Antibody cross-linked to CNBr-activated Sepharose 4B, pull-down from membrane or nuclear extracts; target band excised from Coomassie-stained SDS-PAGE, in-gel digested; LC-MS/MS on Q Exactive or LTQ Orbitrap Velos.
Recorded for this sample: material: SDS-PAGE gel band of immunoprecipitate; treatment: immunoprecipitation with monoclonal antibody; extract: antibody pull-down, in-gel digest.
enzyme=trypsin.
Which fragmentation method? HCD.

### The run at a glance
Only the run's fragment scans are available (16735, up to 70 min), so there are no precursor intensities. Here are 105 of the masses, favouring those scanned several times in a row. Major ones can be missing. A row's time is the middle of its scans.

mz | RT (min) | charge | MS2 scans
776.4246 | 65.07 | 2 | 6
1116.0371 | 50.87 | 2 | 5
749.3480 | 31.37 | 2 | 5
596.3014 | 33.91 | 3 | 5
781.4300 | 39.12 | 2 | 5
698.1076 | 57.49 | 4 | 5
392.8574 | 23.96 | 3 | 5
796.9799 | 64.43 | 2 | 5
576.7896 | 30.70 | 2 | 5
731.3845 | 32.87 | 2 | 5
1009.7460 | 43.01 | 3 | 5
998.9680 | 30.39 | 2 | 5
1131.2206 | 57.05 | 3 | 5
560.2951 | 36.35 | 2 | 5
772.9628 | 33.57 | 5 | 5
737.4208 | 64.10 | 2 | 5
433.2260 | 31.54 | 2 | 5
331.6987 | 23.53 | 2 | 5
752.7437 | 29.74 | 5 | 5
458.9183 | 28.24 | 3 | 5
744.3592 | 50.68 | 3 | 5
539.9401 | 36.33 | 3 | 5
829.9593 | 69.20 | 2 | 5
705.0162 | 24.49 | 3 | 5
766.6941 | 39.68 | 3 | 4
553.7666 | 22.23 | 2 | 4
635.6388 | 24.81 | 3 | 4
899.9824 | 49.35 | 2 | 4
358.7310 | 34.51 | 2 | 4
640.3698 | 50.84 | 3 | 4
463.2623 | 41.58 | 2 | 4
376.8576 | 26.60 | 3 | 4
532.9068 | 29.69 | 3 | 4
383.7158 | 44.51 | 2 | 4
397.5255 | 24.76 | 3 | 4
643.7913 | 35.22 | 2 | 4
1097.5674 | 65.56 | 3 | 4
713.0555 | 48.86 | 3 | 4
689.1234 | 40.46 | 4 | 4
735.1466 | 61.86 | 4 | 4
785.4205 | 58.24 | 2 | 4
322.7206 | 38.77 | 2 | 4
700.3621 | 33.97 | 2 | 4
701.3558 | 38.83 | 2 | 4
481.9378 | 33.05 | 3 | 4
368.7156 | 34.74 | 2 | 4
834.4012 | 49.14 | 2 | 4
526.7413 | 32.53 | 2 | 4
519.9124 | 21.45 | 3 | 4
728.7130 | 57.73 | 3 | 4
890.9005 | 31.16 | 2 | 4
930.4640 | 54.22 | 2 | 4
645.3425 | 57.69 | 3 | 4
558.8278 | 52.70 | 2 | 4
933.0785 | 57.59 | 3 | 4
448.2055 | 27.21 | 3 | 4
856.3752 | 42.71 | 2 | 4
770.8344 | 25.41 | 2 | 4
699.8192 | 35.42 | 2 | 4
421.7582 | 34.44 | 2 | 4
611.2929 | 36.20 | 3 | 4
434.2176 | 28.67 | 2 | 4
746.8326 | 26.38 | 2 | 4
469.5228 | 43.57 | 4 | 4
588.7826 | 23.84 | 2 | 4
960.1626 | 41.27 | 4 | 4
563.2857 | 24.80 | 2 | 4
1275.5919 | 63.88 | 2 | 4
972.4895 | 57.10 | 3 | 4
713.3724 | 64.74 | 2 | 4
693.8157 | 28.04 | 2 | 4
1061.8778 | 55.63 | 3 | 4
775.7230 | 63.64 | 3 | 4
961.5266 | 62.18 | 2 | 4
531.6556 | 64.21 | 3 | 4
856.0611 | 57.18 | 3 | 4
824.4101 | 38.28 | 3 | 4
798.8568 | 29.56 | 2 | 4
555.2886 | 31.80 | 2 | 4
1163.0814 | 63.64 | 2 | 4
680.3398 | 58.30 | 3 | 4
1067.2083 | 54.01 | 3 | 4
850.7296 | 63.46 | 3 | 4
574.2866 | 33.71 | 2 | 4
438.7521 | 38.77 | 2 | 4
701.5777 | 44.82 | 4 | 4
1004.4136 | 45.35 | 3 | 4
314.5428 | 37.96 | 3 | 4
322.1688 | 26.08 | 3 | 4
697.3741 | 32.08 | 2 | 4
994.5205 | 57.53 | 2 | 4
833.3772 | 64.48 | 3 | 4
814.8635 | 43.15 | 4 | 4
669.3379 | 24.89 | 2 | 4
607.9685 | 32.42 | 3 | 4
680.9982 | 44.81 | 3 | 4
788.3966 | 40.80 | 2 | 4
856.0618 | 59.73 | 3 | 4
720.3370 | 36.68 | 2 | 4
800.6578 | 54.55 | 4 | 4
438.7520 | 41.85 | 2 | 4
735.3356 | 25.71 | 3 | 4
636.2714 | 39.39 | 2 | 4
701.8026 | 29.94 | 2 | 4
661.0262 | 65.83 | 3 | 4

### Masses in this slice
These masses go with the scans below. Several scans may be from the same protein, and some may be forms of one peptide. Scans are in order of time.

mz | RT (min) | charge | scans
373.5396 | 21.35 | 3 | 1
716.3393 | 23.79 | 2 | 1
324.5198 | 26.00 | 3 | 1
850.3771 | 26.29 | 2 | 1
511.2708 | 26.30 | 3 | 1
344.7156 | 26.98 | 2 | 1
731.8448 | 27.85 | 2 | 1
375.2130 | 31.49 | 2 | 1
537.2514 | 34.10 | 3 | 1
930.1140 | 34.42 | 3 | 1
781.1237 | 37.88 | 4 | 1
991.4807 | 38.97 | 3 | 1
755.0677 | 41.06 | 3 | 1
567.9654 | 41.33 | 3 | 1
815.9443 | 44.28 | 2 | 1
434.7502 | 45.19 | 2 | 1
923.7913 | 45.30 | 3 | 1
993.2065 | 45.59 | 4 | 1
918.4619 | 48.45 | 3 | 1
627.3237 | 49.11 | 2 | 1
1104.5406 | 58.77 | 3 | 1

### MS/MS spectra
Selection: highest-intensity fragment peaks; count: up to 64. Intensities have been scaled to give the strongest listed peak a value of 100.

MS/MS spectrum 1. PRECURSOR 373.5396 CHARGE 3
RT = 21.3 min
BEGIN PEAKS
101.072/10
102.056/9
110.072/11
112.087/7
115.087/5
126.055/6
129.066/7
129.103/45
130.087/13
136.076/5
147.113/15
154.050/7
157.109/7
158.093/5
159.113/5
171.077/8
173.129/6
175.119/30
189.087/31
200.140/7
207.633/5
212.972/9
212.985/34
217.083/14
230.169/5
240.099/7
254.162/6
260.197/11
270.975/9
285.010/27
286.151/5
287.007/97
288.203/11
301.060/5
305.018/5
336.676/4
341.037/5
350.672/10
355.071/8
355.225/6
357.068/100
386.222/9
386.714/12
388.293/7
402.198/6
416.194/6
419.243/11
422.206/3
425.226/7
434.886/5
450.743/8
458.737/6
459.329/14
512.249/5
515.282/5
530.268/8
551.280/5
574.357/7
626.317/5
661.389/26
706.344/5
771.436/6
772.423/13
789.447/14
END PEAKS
Ion assignments:
* 147.11 = y1 +K
* 260.20 = y2 +L
* 388.29 = y3 +K
* 459.33 = y4 +A
* 230.17 = y4++
* 574.36 = y5 +D
* 661.39 = y6 +S
* 789.45 = y7 +Q
* 129.10 = y1-H2O
* 130.09 = y1-NH3
* 771.44 = y7-H2O
* 772.42 = y7-NH3
* 386.22 = y7-H2O++
* 386.71 = y7-NH3++
* 450.74 = y8-H2O++
* 173.13 = a2
* 402.20 = int SDAK
* 101.07 = imm. Q
* 102.06 = imm. E
Proposed peptides: {"ISEQSDAKLK": "high"}
From: ATP synthase F(1) complex subunit alpha, mitochondrial (ATP5F1A, P25705, Homo sapiens)

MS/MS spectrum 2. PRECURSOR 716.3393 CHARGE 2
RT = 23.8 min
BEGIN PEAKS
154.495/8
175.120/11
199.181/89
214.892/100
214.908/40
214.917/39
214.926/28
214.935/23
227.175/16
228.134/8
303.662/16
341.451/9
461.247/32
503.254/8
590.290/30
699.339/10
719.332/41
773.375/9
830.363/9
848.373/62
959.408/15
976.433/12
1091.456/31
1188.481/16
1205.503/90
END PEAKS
Ion assignments:
* 175.12 = y1 +R
* 461.25 = y4 +GTQ
* 590.29 = y5 +E
* 719.33 = y6 +E
* 848.37 = y7 +E
* 976.43 = y8 +Q
* 1091.46 = y9 +D
* 1205.50 = y10 +N
* 227.18 = b2 +LL
* 830.36 = y7-H2O
* 959.41 = y8-NH3
* 1188.48 = y10-NH3
* 199.18 = a2
* 228.13 = int LN
Proposed peptides: {"LLNDQEEEGTQR": "high"}
From: T-cell acute lymphocytic leukemia protein 1 (TAL1, P17542, Homo sapiens)

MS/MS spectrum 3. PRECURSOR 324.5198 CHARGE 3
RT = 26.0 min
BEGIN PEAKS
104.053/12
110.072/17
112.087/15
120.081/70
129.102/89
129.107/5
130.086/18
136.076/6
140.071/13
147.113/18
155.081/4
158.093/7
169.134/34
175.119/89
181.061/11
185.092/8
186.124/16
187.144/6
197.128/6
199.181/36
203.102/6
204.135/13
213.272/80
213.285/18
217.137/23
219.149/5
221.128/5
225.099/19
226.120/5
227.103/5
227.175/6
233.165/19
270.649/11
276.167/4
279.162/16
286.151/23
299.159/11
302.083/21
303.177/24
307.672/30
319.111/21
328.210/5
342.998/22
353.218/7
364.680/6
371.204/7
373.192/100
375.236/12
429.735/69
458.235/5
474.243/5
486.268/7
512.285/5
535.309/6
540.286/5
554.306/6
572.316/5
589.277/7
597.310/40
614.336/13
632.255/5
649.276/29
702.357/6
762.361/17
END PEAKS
Ion assignments:
* 175.12 = y1 +R
* 279.16 = y4++ +PER
* 614.34 = y5 +G
* 307.67 = y5++
* 373.19 = y6++ +M
* 429.74 = y7++ +L
* 227.18 = b2 +IL
* 512.29 = b5 +MGP
* 158.09 = y1-NH3
* 540.29 = y4-NH3
* 270.65 = y4-NH3++
* 597.31 = y5-NH3
* 299.16 = y5-NH3++
* 364.68 = y6-NH3++
* 199.18 = a2
* 104.05 = imm. M
* 112.09 = imm. R-NH3
Proposed peptides: {"ILMGPERR": "high"}
From: ATP-dependent zinc metalloprotease YME1L1 (YME1L1, Q96TA2, Homo sapiens)

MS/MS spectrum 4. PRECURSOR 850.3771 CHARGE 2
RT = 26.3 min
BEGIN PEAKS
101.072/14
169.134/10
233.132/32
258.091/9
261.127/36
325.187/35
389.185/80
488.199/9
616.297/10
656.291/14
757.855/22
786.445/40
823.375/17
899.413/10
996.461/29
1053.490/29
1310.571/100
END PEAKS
Ion assignments:
* 488.20 = y4
* 616.30 = y5 +K
* 899.41 = y8 +PAD
* 996.46 = y9 +P
* 1053.49 = y10 +G
* 1310.57 = y12 +PC(cam)
* 261.13 = b2 +M(ox)L
* 389.19 = b3 +Q
* 325.19 = b3-CH4SO
* 233.13 = a2
* 258.09 = int PC(cam)
* 101.07 = imm. Q
Proposed peptides: {"M(ox)LQPC(cam)GPPADKPEEN picked at isotope +1": "fairly high"}
From: Splicing factor 3B subunit 5 (SF3B5, Q9BWJ5, Homo sapiens)

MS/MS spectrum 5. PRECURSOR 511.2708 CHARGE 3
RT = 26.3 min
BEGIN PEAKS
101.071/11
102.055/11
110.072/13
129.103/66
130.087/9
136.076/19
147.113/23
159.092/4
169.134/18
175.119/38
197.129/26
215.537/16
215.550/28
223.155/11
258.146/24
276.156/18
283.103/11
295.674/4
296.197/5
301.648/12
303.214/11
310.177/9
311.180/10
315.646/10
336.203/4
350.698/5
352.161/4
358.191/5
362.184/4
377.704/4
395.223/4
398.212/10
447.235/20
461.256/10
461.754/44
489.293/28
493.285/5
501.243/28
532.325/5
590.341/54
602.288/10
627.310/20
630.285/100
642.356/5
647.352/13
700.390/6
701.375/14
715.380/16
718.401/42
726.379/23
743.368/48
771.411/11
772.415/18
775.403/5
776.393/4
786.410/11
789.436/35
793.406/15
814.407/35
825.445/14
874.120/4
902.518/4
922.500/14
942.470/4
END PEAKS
Ion assignments:
* 175.12 = y1 +R
* 303.21 = y2 +K
* 489.29 = y3 +W
* 590.34 = y4 +T
* 295.67 = y4++
* 718.40 = y5 +Q
* 789.44 = y6 +A
* 395.22 = y6++
* 902.52 = y7 +L
* 501.24 = b4
* 630.29 = b5 +E
* 315.65 = b5++
* 743.37 = b6 +L
* 814.41 = b7 +A
* 942.47 = b8 +Q
* 700.39 = y5-H2O
* 701.38 = y5-NH3
* 350.70 = y5-H2O++
* 772.42 = y6-NH3
* 602.29 = a5
* 786.41 = a7
* 101.07 = imm. Q
* 102.06 = imm. E
* 159.09 = imm. W
Proposed peptides: {"TRNEELAQTWKR": "high"}
From: Nuclear protein localization protein 4 homolog (NPLOC4, Q8TAT6, Homo sapiens)

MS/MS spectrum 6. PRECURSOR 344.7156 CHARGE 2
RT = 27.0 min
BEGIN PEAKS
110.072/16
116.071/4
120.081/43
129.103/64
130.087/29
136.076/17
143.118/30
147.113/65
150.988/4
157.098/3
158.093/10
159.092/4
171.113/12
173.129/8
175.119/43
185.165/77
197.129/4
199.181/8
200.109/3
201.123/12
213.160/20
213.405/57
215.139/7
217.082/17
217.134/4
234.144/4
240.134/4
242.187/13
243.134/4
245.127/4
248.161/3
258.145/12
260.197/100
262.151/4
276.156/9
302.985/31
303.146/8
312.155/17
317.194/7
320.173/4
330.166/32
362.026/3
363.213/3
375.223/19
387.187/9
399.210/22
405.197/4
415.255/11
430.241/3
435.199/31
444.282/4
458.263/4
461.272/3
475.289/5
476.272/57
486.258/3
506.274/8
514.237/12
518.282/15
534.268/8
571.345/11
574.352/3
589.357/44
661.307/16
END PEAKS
Ion assignments:
* 375.22 = y4
* 476.27 = y5 +T
* 589.36 = y6 +L
* 213.16 = b2 +VL
* 201.12 = y2-H2O
* 458.26 = y5-H2O
* 571.35 = y6-H2O
* 185.17 = a2
* 240.13 = int TGV-H2O
* 258.15 = int TGV
Proposed peptides: {"VLTGVVT": "low"}
From: Uncharacterized protein (ZEAMMB73_Zm00001d004603, A0A1D6EGH7, Zea mays), if the peptide is right

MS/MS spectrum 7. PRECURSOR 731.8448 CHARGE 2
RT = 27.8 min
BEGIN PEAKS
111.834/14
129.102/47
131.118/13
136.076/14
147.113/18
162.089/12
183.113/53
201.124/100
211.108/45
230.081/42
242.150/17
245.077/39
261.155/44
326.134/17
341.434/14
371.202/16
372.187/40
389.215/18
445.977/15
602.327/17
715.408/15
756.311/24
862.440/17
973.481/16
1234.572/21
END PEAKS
Ion assignments:
* 147.11 = y1 +K
* 261.16 = y2 +N
* 389.22 = y3 +Q
* 602.33 = y5 +NV
* 715.41 = y6 +L
* 862.44 = y7 +M(ox)
* 1234.57 = y10 +DEQ
* 129.10 = y1-H2O
* 371.20 = y3-H2O
* 372.19 = y3-NH3
* 973.48 = y8-NH3
* 211.11 = b2-H2O
* 326.13 = b3-H2O
* 201.12 = a2
* 245.08 = int DE
Proposed peptides: {"EVDEQM(ox)LNVQNK": "fairly high"}
From: Tubulin beta chain (TUBB, P07437, Homo sapiens) (or a close relative)

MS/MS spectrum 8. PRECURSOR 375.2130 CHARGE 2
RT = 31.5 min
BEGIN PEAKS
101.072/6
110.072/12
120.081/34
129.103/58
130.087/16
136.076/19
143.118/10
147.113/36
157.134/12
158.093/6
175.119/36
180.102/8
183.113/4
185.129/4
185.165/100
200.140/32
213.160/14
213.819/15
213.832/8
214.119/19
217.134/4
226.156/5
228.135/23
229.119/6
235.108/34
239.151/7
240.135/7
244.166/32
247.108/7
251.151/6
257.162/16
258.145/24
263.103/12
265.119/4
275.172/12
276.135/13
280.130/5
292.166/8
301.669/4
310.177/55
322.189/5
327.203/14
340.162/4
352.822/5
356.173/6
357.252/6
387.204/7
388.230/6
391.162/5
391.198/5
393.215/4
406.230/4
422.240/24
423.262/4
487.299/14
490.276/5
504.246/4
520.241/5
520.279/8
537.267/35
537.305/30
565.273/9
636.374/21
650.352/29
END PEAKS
Ion assignments: -
Proposed peptides: unknown

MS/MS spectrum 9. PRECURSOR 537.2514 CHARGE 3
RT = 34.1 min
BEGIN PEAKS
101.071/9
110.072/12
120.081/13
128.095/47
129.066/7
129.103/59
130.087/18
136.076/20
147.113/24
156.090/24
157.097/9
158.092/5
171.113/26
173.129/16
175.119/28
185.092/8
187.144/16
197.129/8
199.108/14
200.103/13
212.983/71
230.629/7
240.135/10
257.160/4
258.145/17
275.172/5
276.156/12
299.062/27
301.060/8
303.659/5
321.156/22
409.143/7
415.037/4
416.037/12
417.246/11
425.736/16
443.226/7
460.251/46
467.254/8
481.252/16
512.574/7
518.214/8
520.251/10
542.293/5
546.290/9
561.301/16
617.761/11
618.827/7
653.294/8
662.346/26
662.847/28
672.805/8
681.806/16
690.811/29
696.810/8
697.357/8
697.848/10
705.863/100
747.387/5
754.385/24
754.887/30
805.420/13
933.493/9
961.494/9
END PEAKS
Ion assignments: -
Proposed peptides: not identified

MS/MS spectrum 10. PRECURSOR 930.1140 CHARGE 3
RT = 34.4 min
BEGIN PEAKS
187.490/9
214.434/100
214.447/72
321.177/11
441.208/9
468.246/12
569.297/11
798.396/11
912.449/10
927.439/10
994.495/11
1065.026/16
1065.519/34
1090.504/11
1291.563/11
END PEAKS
Ion assignments:
* 321.18 = y3 +SSK
* 468.25 = y4 +F
* 569.30 = y5 +T
* 798.40 = y7 +TQ
* 927.44 = y8 +E
* 1090.50 = y9 +Y
* 441.21 = b8++
* 994.50 = b9 +I
Proposed peptides: {"TVNKHGDEIITSTTSNYETQTFSSK": "fairly high"}
From: Pre-mRNA-processing-splicing factor 8 (PRPF8, Q6P2Q9, Homo sapiens)

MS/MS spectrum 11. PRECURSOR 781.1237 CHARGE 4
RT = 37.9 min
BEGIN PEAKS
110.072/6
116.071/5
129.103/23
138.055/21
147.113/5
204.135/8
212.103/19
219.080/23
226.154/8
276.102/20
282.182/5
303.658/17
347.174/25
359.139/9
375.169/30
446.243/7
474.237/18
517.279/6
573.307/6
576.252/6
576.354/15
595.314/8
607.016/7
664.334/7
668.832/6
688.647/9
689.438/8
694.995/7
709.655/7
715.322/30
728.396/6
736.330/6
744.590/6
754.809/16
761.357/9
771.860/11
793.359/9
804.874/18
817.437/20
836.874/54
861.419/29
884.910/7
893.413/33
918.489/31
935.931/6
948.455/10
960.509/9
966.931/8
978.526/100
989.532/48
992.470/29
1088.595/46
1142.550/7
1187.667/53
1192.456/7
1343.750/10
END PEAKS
Ion assignments:
* 147.11 = y1 +K
* 664.33 = y5
* 948.46 = y7 +HF
* 1142.55 = y9 +GH
* 736.33 = y12++ +EEA
* 793.36 = y13++ +N
* 836.87 = y14++ +S
* 893.41 = y15++ +L
* 966.93 = y16++ +M(ox)
* 715.32 = y18+++ +PN
* 226.15 = b2 +KP
* 576.35 = b6
* 689.44 = b7 +L
* 978.53 = b10 +SSD
* 595.31 = b12++ +PN
* 668.83 = b13++ +M(ox)
* 992.47 = b27+++
* 129.10 = y1-H2O
* 517.28 = y4-H2O
* 761.36 = y13-CH4SO++
* 804.87 = y14-CH4SO++
* 861.42 = y15-CH4SO++
* 884.91 = y15-NH3++
* 960.51 = b10-H2O
* 359.14 = int PNM(ox)
* 375.17 = int NM(ox)L
* 110.07 = imm. H
Proposed peptides: {"KPGPPVLSSDPNM(ox)LSNEEAGHHFEQM(ox)LK": "fairly high"}
From: Nuclear pore complex protein Nup155 (NUP155, O75694, Homo sapiens)

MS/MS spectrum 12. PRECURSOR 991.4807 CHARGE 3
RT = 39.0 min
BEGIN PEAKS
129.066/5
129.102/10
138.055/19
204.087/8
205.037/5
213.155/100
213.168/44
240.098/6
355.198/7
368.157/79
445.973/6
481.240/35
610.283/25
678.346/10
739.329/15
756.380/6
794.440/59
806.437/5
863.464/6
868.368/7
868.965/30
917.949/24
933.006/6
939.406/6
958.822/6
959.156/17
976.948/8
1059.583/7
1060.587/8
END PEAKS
Ion assignments: -
Proposed peptides: unidentified

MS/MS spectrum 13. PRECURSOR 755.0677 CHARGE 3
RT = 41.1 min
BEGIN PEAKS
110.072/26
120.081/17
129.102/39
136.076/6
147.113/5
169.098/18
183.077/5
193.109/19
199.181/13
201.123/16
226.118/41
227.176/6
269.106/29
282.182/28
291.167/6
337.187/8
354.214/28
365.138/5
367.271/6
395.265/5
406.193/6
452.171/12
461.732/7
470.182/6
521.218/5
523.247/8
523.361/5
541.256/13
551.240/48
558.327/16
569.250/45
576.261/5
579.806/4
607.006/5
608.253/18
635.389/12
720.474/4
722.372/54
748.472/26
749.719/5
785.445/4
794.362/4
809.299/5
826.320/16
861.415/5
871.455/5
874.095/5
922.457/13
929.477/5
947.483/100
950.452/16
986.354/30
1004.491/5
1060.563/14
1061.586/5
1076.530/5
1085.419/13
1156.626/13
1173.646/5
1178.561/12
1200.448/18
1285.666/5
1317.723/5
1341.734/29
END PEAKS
Ion assignments:
* 147.11 = y1 +K
* 722.37 = y6
* 947.48 = y8 +PQ
* 1060.56 = y9 +I
* 1173.65 = y10 +L
* 1341.73 = y12 +PA
* 269.11 = b2 +HM
* 470.18 = b4 +NS
* 569.25 = b5 +V
* 794.36 = b7 +PQ
* 922.46 = b8 +K
* 461.73 = b8++
* 129.10 = y1-H2O
* 929.48 = y8-H2O
* 1156.63 = y10-NH3
* 365.14 = b3-H2O
* 452.17 = b4-H2O
* 551.24 = b5-H2O
* 541.26 = a5
* 169.10 = int PA
* 199.18 = int LI-CO
* 226.12 = int PQ
* 227.18 = int LI
* 282.18 = int PAL
* 354.21 = int PQK
* 395.27 = int PALI
* 635.39 = int PQKPAL
* 110.07 = imm. H
* 120.08 = imm. F
Proposed peptides: {"HMNSVPQKPALIPQPTFTEK": "high"}
From: Nuclear pore complex protein Nup107 (NUP107, P57740, Homo sapiens)

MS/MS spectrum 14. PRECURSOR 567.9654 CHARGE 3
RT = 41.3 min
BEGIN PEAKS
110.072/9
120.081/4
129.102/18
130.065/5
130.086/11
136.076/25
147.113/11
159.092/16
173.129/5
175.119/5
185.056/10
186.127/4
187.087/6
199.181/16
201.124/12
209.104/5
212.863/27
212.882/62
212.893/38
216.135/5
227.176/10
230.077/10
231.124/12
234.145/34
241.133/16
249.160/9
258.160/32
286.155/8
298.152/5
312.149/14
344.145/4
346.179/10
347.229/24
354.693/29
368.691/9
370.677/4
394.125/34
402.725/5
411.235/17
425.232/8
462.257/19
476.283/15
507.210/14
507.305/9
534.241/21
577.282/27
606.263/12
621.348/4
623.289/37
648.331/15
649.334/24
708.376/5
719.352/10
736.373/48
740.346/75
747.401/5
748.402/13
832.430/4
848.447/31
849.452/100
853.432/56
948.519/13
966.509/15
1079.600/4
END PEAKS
Ion assignments:
* 147.11 = y1 +K
* 234.15 = y2 +S
* 347.23 = y3 +L
* 462.26 = y4 +D
* 577.28 = y5 +D
* 740.35 = y6 +Y
* 370.68 = y6++
* 853.43 = y7 +I
* 966.51 = y8 +I
* 1079.60 = y9 +L
* 230.08 = b2 +DN
* 623.29 = b6
* 312.15 = b6++
* 736.37 = b7 +L
* 368.69 = b7++
* 849.45 = b8 +I
* 425.23 = b8++
* 129.10 = y1-H2O
* 130.09 = y1-NH3
* 216.14 = y2-H2O
* 534.24 = b5-H2O
* 606.26 = b6-NH3
* 719.35 = b7-NH3
* 832.43 = b8-NH3
* 708.38 = a7
* 173.13 = int LS-CO
* 199.18 = int LI-CO
* 201.12 = int LS
* 209.10 = int HA
* 227.18 = int LI
* 344.15 = int DDL
* 394.13 = int YDD
* 507.21 = int IYDD
* 110.07 = imm. H
* 136.08 = imm. Y
Proposed peptides: {"DNGKHALIIYDDLSK": "high"}
From: ATP synthase F(1) complex subunit alpha, mitochondrial (ATP5F1A, P25705, Homo sapiens)

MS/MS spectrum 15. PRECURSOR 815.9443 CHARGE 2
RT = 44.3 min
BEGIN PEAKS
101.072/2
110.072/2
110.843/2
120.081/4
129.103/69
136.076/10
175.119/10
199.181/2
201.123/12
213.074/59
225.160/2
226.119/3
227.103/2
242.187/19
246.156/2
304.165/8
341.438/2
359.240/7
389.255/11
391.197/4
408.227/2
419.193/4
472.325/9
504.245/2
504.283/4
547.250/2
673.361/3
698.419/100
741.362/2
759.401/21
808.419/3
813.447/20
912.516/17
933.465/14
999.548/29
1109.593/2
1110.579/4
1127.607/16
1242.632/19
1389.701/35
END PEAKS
Ion assignments:
* 175.12 = y1 +R
* 246.16 = y2 +A
* 359.24 = y3 +I
* 472.33 = y4 +I
* 698.42 = y6 +PE
* 813.45 = y7 +D
* 912.52 = y8 +V
* 999.55 = y9 +S
* 1127.61 = y10 +Q
* 1242.63 = y11 +D
* 1389.70 = y12 +F
* 759.40 = y13++ +K
* 242.19 = b2 +IK
* 389.26 = b3 +F
* 504.28 = b4 +D
* 933.47 = b8
* 1109.59 = y10-H2O
* 1110.58 = y10-NH3
* 225.16 = b2-NH3
* 227.10 = int PE
* 391.20 = int KFD
* 101.07 = imm. Q
* 120.08 = imm. F
Proposed peptides: {"IKFDQSVDPEIIAR": "high"}
From: ATP-dependent zinc metalloprotease YME1L1 (YME1L1, Q96TA2, Homo sapiens)

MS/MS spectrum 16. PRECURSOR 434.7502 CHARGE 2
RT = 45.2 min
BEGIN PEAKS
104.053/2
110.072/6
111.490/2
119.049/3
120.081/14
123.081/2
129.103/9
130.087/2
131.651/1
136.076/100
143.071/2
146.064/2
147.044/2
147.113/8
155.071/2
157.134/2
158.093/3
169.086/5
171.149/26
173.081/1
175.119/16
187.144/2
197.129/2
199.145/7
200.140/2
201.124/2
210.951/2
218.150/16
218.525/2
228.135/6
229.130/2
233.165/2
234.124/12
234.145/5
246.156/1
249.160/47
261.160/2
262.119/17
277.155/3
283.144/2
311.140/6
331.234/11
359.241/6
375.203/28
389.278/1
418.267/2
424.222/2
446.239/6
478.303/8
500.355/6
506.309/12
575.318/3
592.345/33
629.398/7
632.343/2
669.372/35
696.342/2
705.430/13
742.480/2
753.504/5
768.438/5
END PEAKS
Ion assignments:
* 147.11 = y1 +K
* 218.15 = y2 +A
* 331.23 = y3 +L
* 478.30 = y4 +F
* 592.35 = y5 +N
* 705.43 = y6 +I
* 277.16 = b2 +YI
* 129.10 = y1-H2O
* 130.09 = y1-NH3
* 200.14 = y2-H2O
* 201.12 = y2-NH3
* 575.32 = y5-NH3
* 249.16 = a2
* 228.14 = int IN
* 233.17 = int FL-CO
* 234.12 = int NF-CO
* 261.16 = int FL
* 262.12 = int NF
* 375.20 = int INF
* 446.24 = int NFLA
* 120.08 = imm. F
* 136.08 = imm. Y
Proposed peptides: {"YINFLAK": "high"}
From: T-cell acute lymphocytic leukemia protein 1 (TAL1, P17542, Homo sapiens)
Further peaks fit a co-eluting peptide: VVYFLAR (2+, m/z 434.26): y1 175.12, b2 199.15, y2 246.16, y3 359.24, y4 506.31, y5 669.37, y6 768.44

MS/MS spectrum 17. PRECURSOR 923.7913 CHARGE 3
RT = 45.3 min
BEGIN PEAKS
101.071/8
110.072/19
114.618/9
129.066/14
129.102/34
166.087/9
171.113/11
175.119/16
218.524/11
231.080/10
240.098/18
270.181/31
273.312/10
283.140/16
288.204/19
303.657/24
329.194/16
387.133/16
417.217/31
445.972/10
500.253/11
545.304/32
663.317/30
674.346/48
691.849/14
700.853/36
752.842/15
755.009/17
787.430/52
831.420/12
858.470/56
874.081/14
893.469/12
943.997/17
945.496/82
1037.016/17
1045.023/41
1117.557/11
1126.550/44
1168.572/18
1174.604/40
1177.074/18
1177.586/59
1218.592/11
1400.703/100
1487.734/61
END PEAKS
Ion assignments:
* 175.12 = y1 +R
* 288.20 = y2 +I
* 545.30 = y4 +QE
* 674.35 = y5 +E
* 787.43 = y6 +I
* 858.47 = y7 +A
* 945.50 = y8 +S
* 1174.60 = y10 +TQ
* 1400.70 = y12 +PE
* 700.85 = y12++
* 1487.73 = y13 +S
* 893.47 = y16++ +GKL
* 944.00 = y17++ +T
* 1045.02 = y19++ +SD
* 1126.55 = y20++ +Y
* 171.11 = b2 +LG
* 270.18 = b3 +V
* 417.22 = b4 +M(ox)
* 1177.07 = b22++
* 691.85 = y12-H2O++
* 1117.56 = y20-H2O++
* 500.25 = b5-H2O
* 663.32 = b6-H2O
* 101.07 = imm. Q
Proposed peptides: {"LGVM(ox)TYSDTGKLSPETQSAIEQEIR": "high"}
From: ATP-dependent zinc metalloprotease YME1L1 (YME1L1, Q96TA2, Homo sapiens)

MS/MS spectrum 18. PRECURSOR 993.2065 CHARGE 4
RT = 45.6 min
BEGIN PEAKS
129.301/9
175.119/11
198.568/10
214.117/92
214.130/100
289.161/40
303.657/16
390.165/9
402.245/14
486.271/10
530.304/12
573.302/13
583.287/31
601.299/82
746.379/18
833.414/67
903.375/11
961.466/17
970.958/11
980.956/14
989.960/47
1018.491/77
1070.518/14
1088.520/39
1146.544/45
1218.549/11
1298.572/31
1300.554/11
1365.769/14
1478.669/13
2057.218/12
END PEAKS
Ion assignments: -
Proposed peptides: no reliable match

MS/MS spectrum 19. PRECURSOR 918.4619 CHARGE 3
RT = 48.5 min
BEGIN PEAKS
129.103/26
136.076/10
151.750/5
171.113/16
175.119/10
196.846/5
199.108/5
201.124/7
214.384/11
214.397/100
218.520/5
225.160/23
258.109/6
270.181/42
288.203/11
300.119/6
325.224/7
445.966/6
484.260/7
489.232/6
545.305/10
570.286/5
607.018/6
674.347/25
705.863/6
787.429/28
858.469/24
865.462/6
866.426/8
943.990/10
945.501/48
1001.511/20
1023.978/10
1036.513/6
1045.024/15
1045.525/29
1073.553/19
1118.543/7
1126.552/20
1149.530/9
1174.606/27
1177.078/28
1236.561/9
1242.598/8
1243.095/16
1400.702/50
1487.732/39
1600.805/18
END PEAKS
Against scan 17, the neutral mass is about 15.99 Da lighter. Recurring here: scan 17's y7, y8, y10, y12, y13, y17++, y19++ and y20++.
Ion assignments:
* 175.12 = y1 +R
* 288.20 = y2 +I
* 545.31 = y4 +QE
* 674.35 = y5 +E
* 787.43 = y6 +I
* 858.47 = y7 +A
* 945.50 = y8 +S
* 1073.55 = y9 +Q
* 1174.61 = y10 +T
* 1400.70 = y12 +PE
* 1487.73 = y13 +S
* 1600.81 = y14 +L
* 943.99 = y17++ +TGK
* 1001.51 = y18++ +D
* 1045.02 = y19++ +S
* 1126.55 = y20++ +Y
* 1177.08 = y21++ +T
* 1242.60 = y22++ +M
* 171.11 = b2 +LG
* 270.18 = b3 +V
* 1036.51 = y19-NH3++
* 484.26 = b5-H2O
* 201.12 = int LS
* 258.11 = int EQ
* 136.08 = imm. Y
* 1045.53 = y19++ M+1
* 1243.10 = y22++ M+1
Proposed peptides: {"LGVMTYSDTGKLSPETQSAIEQEIR": "high"}
From: ATP-dependent zinc metalloprotease YME1L1 (YME1L1, Q96TA2, Homo sapiens)

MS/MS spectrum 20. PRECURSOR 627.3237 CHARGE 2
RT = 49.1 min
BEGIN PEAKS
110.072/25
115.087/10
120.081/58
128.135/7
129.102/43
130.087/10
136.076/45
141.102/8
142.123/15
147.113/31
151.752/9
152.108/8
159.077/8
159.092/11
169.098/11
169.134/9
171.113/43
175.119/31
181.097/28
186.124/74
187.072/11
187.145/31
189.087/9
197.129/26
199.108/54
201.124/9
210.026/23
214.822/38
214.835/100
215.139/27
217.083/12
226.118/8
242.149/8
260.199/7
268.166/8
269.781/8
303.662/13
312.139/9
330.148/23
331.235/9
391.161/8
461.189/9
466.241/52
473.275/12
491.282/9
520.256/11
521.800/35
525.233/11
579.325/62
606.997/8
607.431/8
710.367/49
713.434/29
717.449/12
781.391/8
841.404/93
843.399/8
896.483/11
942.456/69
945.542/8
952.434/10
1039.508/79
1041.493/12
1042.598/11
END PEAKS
Ion assignments:
* 175.12 = y1 +R
* 466.24 = y4 +YAG
* 579.33 = y5 +L
* 710.37 = y6 +M
* 841.40 = y7 +M
* 942.46 = y8 +T
* 1039.51 = y9 +P
* 520.26 = y9++
* 215.14 = b2 +LT
* 197.13 = b2-H2O
* 187.15 = a2
* 312.14 = int PTM-H2O
* 330.15 = int PTM
* 461.19 = int PTMM
* 136.08 = imm. Y
Proposed peptides: {"LTPTMMLYAGR": "high"}
From: Branched-chain alpha-ketoacid dehydrogenase kinase (BCKDK, O14874, Homo sapiens)

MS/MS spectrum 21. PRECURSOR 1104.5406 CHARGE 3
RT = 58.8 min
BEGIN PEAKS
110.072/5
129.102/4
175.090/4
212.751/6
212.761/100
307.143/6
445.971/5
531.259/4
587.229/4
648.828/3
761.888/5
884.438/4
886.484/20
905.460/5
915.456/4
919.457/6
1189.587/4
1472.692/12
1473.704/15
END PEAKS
Ion assignments: -
Proposed peptides: unidentified

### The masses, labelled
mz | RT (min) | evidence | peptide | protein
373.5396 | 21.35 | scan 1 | ISEQSDAKLK | ATP5F1A
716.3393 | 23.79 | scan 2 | LLNDQEEEGTQR | TAL1
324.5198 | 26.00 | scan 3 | ILMGPERR | YME1L1
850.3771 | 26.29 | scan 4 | M(ox)LQPC(cam)GPPADKPEEN picked at isotope +1 | SF3B5
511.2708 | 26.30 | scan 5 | TRNEELAQTWKR | NPLOC4
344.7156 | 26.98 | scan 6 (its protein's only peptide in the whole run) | VLTGVVT (uncertain) | Uncharacterized protein (A0A1D6EGH7), if the peptide is right (rests on one peptide)
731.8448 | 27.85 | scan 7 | EVDEQM(ox)LNVQNK | TUBB (or a close relative)
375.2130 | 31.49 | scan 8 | not assigned | -
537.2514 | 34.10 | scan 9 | not assigned | -
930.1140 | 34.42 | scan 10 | TVNKHGDEIITSTTSNYETQTFSSK | PRPF8
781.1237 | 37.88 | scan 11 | KPGPPVLSSDPNM(ox)LSNEEAGHHFEQM(ox)LK | NUP155
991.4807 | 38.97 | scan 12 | not assigned | -
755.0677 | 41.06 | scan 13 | HMNSVPQKPALIPQPTFTEK | NUP107
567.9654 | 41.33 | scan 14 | DNGKHALIIYDDLSK | ATP5F1A
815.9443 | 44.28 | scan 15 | IKFDQSVDPEIIAR | YME1L1
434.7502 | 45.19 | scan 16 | YINFLAK | TAL1
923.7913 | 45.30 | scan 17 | LGVM(ox)TYSDTGKLSPETQSAIEQEIR | YME1L1
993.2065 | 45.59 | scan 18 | not assigned | -
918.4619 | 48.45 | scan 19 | LGVMTYSDTGKLSPETQSAIEQEIR | YME1L1
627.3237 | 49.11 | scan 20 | LTPTMMLYAGR | BCKDK
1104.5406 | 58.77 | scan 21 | not assigned | -

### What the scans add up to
- Scans 1 and 14: 2 peptides of ATP synthase F(1) complex subunit alpha, mitochondrial (ATP5F1A, P25705, Homo sapiens). These scans cover residues 302-316 and 532-541 of its 553 residues.
- Scans 2 and 16: 2 peptides of T-cell acute lymphocytic leukemia protein 1 (TAL1, P17542, Homo sapiens). These scans cover residues 235-253 of its 331 residues.
- Scans 3, 15, 17 and 19: 3 peptides of ATP-dependent zinc metalloprotease YME1L1 (YME1L1, Q96TA2, Homo sapiens). These scans cover residues 523-536, 577-584 and 698-722 of its 773 residues.